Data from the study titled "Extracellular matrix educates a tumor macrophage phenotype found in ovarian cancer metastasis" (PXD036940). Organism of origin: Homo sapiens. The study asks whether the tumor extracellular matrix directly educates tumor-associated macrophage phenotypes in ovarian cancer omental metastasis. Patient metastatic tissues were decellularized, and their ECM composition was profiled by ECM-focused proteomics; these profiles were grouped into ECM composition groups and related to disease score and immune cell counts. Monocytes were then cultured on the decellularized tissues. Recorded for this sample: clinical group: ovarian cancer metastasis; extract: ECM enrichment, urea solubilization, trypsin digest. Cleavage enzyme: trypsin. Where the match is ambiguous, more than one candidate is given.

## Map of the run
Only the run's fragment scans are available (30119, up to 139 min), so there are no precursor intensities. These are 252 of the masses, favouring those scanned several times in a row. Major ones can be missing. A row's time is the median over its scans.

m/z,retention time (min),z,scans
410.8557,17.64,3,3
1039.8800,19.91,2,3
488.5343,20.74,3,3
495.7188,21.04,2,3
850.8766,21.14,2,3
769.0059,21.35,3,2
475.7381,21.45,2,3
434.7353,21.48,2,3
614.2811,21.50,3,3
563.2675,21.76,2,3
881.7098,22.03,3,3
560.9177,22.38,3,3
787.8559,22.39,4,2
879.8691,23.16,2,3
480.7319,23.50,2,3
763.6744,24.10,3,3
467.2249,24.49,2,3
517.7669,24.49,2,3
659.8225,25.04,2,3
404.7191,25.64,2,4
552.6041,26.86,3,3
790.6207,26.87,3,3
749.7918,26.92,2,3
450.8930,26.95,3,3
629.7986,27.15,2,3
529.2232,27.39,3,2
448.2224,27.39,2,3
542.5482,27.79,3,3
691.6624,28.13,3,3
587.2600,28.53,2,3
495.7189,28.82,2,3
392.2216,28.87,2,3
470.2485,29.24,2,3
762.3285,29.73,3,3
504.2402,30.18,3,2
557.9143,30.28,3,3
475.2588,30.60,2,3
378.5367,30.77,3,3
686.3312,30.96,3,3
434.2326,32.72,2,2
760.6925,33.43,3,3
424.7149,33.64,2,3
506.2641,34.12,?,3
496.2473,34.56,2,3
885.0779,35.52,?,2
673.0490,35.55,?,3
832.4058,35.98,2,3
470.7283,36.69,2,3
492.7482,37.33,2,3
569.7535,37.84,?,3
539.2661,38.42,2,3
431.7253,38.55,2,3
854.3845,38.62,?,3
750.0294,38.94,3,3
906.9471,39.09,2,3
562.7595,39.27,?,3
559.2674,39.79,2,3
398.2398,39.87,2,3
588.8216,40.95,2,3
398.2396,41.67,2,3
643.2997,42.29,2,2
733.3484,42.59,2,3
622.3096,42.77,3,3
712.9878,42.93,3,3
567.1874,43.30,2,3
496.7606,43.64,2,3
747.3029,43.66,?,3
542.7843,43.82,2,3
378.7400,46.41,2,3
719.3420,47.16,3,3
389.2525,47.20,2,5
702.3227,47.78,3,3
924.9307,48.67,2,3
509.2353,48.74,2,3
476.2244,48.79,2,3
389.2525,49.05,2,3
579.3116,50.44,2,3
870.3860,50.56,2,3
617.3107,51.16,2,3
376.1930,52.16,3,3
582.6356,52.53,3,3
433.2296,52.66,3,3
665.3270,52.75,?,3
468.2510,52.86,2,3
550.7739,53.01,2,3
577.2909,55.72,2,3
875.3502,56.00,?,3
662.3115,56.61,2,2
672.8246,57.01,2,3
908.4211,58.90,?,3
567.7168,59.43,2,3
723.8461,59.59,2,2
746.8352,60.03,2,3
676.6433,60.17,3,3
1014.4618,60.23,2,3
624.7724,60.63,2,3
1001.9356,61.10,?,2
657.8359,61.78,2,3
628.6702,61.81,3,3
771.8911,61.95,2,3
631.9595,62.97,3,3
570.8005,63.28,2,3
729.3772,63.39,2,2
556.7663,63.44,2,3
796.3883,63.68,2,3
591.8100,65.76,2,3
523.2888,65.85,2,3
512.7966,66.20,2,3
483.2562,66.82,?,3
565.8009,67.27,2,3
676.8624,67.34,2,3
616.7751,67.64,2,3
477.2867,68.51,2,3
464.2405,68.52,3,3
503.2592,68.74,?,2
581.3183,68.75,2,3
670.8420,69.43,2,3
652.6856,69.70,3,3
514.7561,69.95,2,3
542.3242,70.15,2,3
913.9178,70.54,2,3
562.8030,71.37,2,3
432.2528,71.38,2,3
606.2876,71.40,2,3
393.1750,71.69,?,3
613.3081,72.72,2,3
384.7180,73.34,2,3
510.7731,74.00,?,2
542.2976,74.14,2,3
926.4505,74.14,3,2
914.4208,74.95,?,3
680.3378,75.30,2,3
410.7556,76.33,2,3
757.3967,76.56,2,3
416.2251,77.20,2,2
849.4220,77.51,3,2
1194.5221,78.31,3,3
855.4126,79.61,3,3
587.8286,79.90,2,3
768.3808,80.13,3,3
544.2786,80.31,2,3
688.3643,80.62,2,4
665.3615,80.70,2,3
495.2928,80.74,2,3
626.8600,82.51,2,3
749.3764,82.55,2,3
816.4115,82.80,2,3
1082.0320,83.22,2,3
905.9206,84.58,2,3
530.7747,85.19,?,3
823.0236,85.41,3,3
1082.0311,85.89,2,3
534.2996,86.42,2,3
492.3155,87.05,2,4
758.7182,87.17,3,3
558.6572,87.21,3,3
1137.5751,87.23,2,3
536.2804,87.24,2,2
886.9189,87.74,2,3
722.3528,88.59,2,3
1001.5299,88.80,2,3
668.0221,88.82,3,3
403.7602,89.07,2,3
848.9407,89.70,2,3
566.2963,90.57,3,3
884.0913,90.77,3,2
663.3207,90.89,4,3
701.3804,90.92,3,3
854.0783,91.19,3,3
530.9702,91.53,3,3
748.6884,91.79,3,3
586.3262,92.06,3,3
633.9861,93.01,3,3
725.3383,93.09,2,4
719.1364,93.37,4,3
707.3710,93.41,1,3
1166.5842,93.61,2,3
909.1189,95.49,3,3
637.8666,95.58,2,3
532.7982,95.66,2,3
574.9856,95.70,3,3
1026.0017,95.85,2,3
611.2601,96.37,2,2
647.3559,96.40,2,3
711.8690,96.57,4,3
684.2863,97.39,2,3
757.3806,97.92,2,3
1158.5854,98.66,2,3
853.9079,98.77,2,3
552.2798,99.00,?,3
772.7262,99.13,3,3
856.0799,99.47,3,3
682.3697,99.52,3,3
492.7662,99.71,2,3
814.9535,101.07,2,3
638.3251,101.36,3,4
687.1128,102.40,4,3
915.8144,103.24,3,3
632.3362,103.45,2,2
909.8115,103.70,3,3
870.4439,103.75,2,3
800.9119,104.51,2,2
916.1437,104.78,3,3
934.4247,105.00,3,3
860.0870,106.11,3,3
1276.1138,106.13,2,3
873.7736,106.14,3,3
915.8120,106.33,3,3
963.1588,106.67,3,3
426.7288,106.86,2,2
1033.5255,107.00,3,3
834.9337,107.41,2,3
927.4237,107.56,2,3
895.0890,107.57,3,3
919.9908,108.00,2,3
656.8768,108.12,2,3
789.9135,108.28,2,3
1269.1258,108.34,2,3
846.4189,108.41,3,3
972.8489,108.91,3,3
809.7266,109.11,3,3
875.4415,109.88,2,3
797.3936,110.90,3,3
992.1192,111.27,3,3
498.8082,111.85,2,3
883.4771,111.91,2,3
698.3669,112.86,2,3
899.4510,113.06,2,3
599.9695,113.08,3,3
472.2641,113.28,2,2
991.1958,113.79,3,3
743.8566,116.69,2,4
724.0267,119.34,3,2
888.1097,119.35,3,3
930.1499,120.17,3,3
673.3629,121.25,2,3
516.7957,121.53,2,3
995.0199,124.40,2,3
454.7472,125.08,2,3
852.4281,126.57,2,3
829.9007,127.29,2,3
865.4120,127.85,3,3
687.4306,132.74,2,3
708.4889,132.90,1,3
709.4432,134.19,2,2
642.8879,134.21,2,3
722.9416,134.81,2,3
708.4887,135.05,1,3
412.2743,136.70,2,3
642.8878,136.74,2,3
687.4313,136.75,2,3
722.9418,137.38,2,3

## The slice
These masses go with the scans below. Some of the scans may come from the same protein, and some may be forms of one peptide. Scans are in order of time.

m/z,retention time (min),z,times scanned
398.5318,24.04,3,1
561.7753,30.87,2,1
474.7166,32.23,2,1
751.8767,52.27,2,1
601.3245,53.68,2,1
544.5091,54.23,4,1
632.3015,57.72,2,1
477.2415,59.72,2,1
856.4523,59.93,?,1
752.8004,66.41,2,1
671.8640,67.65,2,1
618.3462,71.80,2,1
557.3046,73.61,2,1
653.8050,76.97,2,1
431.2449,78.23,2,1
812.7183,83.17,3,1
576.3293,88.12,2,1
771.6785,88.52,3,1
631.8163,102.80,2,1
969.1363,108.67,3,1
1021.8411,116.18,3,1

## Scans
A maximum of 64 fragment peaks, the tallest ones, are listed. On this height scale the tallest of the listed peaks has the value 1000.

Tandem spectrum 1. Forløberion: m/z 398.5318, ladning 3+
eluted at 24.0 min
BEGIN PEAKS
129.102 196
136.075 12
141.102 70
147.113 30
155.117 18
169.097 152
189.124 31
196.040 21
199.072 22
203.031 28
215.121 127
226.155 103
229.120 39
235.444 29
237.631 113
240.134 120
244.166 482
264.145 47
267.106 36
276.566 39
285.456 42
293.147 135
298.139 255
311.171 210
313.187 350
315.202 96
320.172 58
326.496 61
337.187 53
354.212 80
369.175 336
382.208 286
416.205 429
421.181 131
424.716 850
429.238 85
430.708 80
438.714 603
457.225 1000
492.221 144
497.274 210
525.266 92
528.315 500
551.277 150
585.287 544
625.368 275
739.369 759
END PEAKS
Candidate sequences: {"RYHQPGHEAV": "95%"}
Assigned peaks:
136.08 immonium Y
189.12 y2
229.12 b3^2
293.15 b4^2
320.17 b2
369.18 y7^2
421.18 int(PGHE)
429.24 a3
438.71 b7^2
457.23 b3
492.22 int(PGHEA)
585.29 b4
739.37 b6

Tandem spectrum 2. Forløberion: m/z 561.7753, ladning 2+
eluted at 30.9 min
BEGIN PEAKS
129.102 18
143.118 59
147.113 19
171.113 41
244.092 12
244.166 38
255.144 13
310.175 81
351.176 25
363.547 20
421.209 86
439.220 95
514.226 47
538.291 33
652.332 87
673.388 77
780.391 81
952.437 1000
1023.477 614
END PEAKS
Candidate sequences: {"VAGDQNVEYK": "99%"}
Assigned peaks:
129.10 y1-18
143.12 a2
147.11 y1
171.11 b2
244.09 int(DQ)
310.18 y2
421.21 y3-18
439.22 y3
538.29 y4
652.33 y5
780.39 y6
952.44 y8
1023.48 y9

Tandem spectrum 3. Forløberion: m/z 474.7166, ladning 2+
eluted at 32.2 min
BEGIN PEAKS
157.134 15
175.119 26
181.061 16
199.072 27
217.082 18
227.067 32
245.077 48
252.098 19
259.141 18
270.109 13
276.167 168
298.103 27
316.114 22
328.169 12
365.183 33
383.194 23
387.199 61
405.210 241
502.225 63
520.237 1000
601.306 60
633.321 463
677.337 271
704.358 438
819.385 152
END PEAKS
Candidate sequences: {"EDALN(deam)ETR": "99%"}
Assigned peaks:
175.12 y1
217.08 a2
227.07 b2-18
245.08 b2
259.14 y2-17
276.17 y2
298.10 b3-18
316.11 b3
387.20 y3-18
405.21 y3
502.23 y4-18
520.24 y4
633.32 y5
704.36 y6
819.39 y7

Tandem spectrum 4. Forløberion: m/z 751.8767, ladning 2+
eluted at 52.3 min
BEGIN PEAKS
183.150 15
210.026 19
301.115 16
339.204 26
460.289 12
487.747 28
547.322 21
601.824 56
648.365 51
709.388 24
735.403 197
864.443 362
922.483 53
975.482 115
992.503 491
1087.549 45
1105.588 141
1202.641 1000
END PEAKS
Candidate sequences: {"DGQPLQESTSATLR": "99%"}
Assigned peaks:
301.12 b3
339.20 int(QPL)
460.29 y4
487.75 y9-18^2
547.32 y5
601.82 y11^2
648.37 y6
735.40 y7
864.44 y8
975.48 y9-17
992.50 y9
1105.59 y10
1202.64 y11

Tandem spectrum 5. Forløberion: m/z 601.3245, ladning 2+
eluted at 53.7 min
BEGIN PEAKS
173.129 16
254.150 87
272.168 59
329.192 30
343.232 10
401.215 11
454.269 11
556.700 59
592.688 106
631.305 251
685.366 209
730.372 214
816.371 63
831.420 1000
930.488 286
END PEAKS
Candidate sequences: {"GTLVTVTEEPR": "99%"}
Assigned peaks:
254.15 b3-18
272.17 y2
401.22 y3
454.27 b5-18
631.31 y5
730.37 y6
831.42 y7
930.49 b9

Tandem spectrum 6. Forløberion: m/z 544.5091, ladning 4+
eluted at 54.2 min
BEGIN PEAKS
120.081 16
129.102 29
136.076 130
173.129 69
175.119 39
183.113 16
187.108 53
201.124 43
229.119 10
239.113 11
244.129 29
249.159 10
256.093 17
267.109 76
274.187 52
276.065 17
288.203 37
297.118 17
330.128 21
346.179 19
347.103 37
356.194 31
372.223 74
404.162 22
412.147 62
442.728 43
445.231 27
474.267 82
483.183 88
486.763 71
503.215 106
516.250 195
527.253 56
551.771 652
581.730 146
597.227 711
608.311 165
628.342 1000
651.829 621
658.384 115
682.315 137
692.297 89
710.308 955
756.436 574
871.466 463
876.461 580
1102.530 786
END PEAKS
Candidate sequences: {"HESENLYSIAC(cam)DKPQQ(deam)VR": "55%", "HESENLYSIAC(cam)DKPQ(deam)QVR": "45%"}
The peaks do not settle the modification site.
Assigned peaks for the leading candidate:
136.08 immonium Y
173.13 int(SI-28)
175.12 y1
183.11 int(SI-18)
201.12 int(SI)
229.12 int(Q(deam)V)
239.11 a2
244.13 int(DK)
267.11 b2
274.19 y2
276.07 int(C(cam)D)
347.10 int(AC(cam)D)
404.16 int(C(cam)DK)
483.18 b4
516.25 y8^2
551.77 y9^2
597.23 b5
608.31 y10^2
628.34 y5
651.83 y11^2
682.32 a6
692.30 b6-18
710.31 b6
756.44 y6
871.47 y7
1102.53 y9

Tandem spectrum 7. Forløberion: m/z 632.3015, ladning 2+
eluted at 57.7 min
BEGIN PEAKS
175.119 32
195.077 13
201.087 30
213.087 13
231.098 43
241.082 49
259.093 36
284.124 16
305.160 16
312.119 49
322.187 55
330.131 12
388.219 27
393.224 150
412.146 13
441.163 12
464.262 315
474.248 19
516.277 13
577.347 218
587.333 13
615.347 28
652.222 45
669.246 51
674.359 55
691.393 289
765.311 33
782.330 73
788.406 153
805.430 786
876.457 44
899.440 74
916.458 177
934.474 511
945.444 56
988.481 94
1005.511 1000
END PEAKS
Candidate sequences: {"EEAENNLAAFR": "99%"}
Assigned peaks:
175.12 y1
201.09 int(EA)
231.10 a2
241.08 b2-18
259.09 b2
305.16 y2-17
312.12 b3-18
322.19 y2
330.13 b3
393.22 y3
441.16 b4-18
464.26 y4
577.35 y5
669.25 b6-18
674.36 y6-17
691.39 y6
782.33 b7-18
788.41 y7-17
805.43 y7
916.46 y8-18
934.47 y8
988.48 y9-17
1005.51 y9

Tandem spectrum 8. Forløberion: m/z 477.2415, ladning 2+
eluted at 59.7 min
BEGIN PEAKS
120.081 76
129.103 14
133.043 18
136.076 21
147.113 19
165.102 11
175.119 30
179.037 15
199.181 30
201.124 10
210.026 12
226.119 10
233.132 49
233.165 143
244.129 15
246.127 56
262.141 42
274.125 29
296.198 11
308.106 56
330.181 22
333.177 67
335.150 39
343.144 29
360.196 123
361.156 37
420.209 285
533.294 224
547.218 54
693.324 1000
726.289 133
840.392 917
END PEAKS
Candidate sequences: {"IFC(cam)LSADK": "99%"}
Assigned peaks:
120.08 immonium F
129.10 y1-18
133.04 immonium C(cam)
147.11 y1
201.12 int(LS)
233.17 a2
244.13 y2-18
262.14 y2
308.11 int(FC(cam))
333.18 y3
343.14 int(C(cam)LS-18)
361.16 int(C(cam)LS)
420.21 y4
533.29 y5
693.32 y6
840.39 y7

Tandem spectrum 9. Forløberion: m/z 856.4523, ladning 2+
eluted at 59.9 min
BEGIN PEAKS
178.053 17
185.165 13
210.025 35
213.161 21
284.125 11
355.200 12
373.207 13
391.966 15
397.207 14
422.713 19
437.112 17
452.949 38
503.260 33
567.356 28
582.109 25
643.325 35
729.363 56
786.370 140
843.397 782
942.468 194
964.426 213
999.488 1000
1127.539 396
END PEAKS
Candidate sequences: {"LVASTLQGVGGPEGSSPR": "90%"}
Assigned peaks:
185.17 a2
213.16 b2
284.13 int(GPE)
373.21 int(ASTL)
503.26 y5
567.36 b6-18
729.36 y7
786.37 y8
843.40 y9
942.47 y10
999.49 y11
1127.54 y12

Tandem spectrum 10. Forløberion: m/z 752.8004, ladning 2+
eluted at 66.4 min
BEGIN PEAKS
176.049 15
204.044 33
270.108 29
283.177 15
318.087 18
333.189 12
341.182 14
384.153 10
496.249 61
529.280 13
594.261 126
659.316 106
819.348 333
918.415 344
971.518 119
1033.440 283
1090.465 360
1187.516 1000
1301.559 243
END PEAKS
Candidate sequences: not identified

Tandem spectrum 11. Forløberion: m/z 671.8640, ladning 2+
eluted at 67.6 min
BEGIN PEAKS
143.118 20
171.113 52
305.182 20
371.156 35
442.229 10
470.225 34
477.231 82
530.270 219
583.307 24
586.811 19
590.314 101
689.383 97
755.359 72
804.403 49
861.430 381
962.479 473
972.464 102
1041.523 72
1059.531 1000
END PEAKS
Candidate sequences: {"AVLPTGDVIGDSAK": "99%"}
Assigned peaks:
143.12 a2
171.11 b2
305.18 y3
371.16 int(PTGD)
470.23 int(PTGDV)
477.23 y5
530.27 y11^2
583.31 int(PTGDVI)
586.81 y12^2
590.31 y6
689.38 y7
804.40 y8
861.43 y9
962.48 y10
1041.52 y11-18
1059.53 y11

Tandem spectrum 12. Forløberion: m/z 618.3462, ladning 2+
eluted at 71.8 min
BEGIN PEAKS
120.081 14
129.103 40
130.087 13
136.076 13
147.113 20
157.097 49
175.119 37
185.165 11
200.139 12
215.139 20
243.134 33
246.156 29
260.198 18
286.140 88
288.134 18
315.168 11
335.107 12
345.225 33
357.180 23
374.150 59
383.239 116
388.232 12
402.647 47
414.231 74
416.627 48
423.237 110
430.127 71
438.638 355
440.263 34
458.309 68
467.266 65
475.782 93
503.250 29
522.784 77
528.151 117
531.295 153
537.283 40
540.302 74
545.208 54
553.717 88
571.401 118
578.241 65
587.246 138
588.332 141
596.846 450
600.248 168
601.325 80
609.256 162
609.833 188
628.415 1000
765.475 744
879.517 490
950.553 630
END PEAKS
Candidate sequences: {"(carb)-LEANHGLLVAR": "90%"}
Assigned peaks:
129.10 a1
157.10 b1
175.12 y1
246.16 y2
286.14 b2
345.23 y3
357.18 b3
383.24 y7^2
440.26 y8^2
458.31 y4
467.27 y9-17^2
475.78 y9^2
531.30 b10^2
540.30 y10^2
609.83 parent-17^2
628.42 y6
765.48 y7
879.52 y8
950.55 y9

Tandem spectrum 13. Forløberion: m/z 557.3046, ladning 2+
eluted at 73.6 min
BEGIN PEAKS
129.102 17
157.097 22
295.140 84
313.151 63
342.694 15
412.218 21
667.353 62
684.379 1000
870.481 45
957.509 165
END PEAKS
Candidate sequences: {"(carb)-ISSVPAINNR": "40%"}
Assigned peaks:
129.10 a1
157.10 b1
313.15 b3-18
342.69 y6^2
412.22 b4-18
667.35 y6-17
684.38 y6
870.48 y8
957.51 y9

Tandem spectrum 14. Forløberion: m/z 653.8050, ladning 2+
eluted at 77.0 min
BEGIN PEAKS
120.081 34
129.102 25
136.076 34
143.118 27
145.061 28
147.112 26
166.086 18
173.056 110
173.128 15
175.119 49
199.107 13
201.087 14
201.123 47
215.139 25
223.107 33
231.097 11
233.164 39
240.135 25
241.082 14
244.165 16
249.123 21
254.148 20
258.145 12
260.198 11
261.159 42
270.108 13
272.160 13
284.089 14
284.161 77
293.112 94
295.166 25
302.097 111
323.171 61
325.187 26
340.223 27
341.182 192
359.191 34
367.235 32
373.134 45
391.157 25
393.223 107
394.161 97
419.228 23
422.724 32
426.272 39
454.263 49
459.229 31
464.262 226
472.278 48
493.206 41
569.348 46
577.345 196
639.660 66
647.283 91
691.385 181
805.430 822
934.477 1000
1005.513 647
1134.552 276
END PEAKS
Compared with scan 7, this peptide measures about 43.01 Da heavier. The peaks in common include scan 7's y1, y3, y4, y5, y6, y7, y8 and y9. Shifted by that mass: scan 7's b2 to 302.10, b3 to 373.13.
Candidate sequences: {"(carb)-EEAENNLAAFR": "90%"}
Assigned peaks:
120.08 immonium F
145.06 a1
173.06 b1
175.12 y1
201.09 int(EA)
284.09 b2-18
302.10 b2
373.13 b3
393.22 y3
459.23 y8-17^2
464.26 y4
577.35 y5
691.39 y6
805.43 y7
934.48 y8
1005.51 y9
1134.55 y10

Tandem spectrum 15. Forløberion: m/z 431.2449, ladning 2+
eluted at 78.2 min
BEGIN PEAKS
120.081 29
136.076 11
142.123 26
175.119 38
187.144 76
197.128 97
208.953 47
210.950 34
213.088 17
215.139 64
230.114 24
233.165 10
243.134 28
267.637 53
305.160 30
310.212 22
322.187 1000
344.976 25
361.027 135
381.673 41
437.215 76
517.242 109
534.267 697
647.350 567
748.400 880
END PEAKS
Candidate sequences: {"ITLPDFR": "99%"}
Assigned peaks:
120.08 immonium F
175.12 y1
187.14 a2
197.13 b2-18
213.09 int(PD)
215.14 b2
267.64 y4^2
305.16 y2-17
310.21 b3-18
322.19 y2
437.22 y3
517.24 y4-17
534.27 y4
647.35 y5
748.40 y6

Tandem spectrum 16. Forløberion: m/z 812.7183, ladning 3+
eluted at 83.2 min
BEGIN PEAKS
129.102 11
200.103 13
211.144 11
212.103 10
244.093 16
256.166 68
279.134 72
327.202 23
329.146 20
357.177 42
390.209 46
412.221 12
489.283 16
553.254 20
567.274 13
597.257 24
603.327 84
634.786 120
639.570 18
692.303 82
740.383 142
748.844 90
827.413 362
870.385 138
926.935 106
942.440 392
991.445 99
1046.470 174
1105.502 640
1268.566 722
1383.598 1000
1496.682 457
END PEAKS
Candidate sequences: {"AAIAQELNELDYYDSHNVNTR": "99%"}
Assigned peaks:
200.10 int(AQ)
244.09 int(NE)
256.17 b3
327.20 b4
329.15 int(AQE)
357.18 int(ELN)
390.21 y3
489.28 y4
553.25 y9^2
567.27 b6-17
603.33 y5
634.79 y10^2
692.30 y11^2
740.38 y6
748.84 y12^2
827.41 y7
870.39 y14^2
926.94 y15^2
942.44 y8
991.45 y16^2
1046.47 y17-18^2
1105.50 y9
1268.57 y10
1383.60 y11
1496.68 y12

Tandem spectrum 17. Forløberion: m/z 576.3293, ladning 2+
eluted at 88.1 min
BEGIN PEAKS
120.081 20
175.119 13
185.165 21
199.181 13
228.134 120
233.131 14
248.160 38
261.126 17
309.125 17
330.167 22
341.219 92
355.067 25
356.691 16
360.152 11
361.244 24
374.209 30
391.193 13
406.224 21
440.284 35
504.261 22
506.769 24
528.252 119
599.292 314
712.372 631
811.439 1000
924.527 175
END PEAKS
Candidate sequences: {"(carb)-ALIVLAHSER": "85%"}
Assigned peaks:
175.12 y1
228.13 b2
341.22 b3
356.69 y6^2
391.19 y3
406.22 y7^2
440.28 b4
528.25 y4
599.29 y5
712.37 y6
811.44 y7
924.53 y8

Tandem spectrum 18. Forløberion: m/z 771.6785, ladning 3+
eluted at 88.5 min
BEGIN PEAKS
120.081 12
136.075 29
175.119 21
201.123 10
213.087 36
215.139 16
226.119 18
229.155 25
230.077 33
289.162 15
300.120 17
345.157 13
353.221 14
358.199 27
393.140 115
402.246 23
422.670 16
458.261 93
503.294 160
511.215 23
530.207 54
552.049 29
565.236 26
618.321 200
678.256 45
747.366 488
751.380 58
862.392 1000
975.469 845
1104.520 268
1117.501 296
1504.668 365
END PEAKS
Candidate sequences: {"NDYATMLPDSTEIDQ(deam)DTINR": "99%"}
Assigned peaks:
136.08 immonium Y
175.12 y1
213.09 int(PD)
215.14 int(TI)
230.08 b2
289.16 y2
300.12 int(PDS)
393.14 b3
402.25 y3
503.29 y4
530.21 int(PDSTE)
618.32 y5
678.26 b6-18
747.37 y6
862.39 y7
975.47 y8
1104.52 y9
1504.67 y13

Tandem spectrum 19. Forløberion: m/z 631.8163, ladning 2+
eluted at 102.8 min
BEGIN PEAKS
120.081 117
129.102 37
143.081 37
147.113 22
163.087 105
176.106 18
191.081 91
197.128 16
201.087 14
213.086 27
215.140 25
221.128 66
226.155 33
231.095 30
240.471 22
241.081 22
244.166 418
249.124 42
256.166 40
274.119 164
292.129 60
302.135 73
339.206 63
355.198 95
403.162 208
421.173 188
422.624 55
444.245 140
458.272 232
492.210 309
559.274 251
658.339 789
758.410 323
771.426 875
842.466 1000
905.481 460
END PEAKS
Candidate sequences: {"(carb)-FTEAIVDAEPK": "90%"}
Assigned peaks:
120.08 immonium F
129.10 y1-18
147.11 y1
163.09 a1
191.08 b1
201.09 int(EA)
226.16 y2-18
244.17 y2
274.12 b2-18
292.13 b2
302.14 int(TEA)
355.20 y3-18
403.16 b3-18
421.17 b3
444.25 y4
492.21 b4
559.27 y5
658.34 y6
771.43 y7
842.47 y8

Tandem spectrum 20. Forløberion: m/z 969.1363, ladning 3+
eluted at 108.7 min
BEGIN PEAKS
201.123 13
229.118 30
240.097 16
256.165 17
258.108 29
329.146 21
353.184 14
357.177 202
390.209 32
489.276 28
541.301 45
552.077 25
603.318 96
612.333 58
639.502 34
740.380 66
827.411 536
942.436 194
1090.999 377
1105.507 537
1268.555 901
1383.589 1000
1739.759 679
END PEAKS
Compared with scan 16, the neutral mass is about 469.25 Da heavier. The peaks in common include that scan's y4, y5, y6, y7, y8, y9, y10 and y11.
Candidate sequences: {"VEQIAAIAQELNELDYYDSHNVNTR": "99%"}
Assigned peaks:
201.12 a2
229.12 b2
240.10 int(EQ-18)
256.17 int(IAA)
258.11 int(EQ)
329.15 int(AQE)
357.18 b3
390.21 y3
489.28 y4
541.30 b5
603.32 y5
612.33 b6
740.38 y6
827.41 y7
942.44 y8
1091.00 y18^2
1105.51 y9
1268.56 y10
1383.59 y11
1739.76 y14

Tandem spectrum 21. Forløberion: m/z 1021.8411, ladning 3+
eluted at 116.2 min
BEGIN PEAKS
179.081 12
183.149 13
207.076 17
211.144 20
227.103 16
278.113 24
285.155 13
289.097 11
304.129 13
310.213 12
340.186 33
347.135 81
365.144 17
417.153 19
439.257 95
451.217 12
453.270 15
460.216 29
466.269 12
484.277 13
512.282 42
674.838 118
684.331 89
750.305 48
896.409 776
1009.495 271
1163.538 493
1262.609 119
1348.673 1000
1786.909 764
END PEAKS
Candidate sequences: {"(carb)-YASIC(cam)QQNGIVPIVEPEILPDGDHDLK": "40%"}
Assigned peaks:
179.08 a1
183.15 int(PI-28)
207.08 b1
211.14 int(PI)
227.10 int(EP)
278.11 b2
285.16 int(NGI)
289.10 int(C(cam)Q)
310.21 int(IVP)
340.19 int(PEI)
347.14 b3-18
365.14 b3
417.15 int(C(cam)QQ)
439.26 int(PIVE)
453.27 int(PEIL)
460.22 b4-18
512.28 y4
674.84 y12^2
684.33 y6
896.41 y8
1009.50 y9
1348.67 y12
1786.91 y16

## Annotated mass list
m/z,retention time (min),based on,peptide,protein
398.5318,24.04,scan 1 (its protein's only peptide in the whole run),RYHQPGHEAV,CD151 (rests on one peptide)
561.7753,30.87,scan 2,VAGDQNVEYK,FHL1 (or a close relative)
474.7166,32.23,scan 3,EDALN(deam)ETR,CLU
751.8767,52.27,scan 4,DGQPLQESTSATLR,SIGLEC1
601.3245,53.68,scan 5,GTLVTVTEEPR,SIGLEC1
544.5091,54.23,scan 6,HESENLYSIAC(cam)DKPQQ(deam)VR (site uncertain),COL6A2
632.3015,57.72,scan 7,EEAENNLAAFR,DES
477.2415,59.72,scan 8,IFC(cam)LSADK,DSTN
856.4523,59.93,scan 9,LVASTLQGVGGPEGSSPR,SIGLEC1
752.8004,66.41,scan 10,not assigned,-
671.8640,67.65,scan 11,AVLPTGDVIGDSAK,A2M
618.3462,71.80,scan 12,(carb)-LEANHGLLVAR,CAVIN3
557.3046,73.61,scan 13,(carb)-ISSVPAINNR (only a guess),"PRELP, if the peptide is right"
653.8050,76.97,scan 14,(carb)-EEAENNLAAFR,DES
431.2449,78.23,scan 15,ITLPDFR,APOB
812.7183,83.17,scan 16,AAIAQELNELDYYDSHNVNTR,ACTN4
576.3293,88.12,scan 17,(carb)-ALIVLAHSER,NQO1
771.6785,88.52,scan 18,NDYATMLPDSTEIDQ(deam)DTINR,COL6A2
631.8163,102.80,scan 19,(carb)-FTEAIVDAEPK,ABI3BP
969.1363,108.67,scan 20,VEQIAAIAQELNELDYYDSHNVNTR,ACTN4
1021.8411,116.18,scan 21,(carb)-YASIC(cam)QQNGIVPIVEPEILPDGDHDLK (only a guess),"ALDOA (or a close relative), if the peptide is right"

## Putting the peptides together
- Scans 4, 5 and 9: 3 peptides of Sialoadhesin (SIGLEC1, Q9BZZ2). These scans cover residues 130-140, 933-946 and 1023-1040 of its 1709 residues.
- Scans 6 and 18: 2 peptides of Collagen alpha-2(VI) chain (COL6A2, P12110). These scans cover residues 214-233 and 767-784 of its 1019 residues.
- Scans 16 and 20: 2 peptides of Alpha-actinin-4 (ACTN4, O43707). These scans cover residues 470-494 of its 911 residues.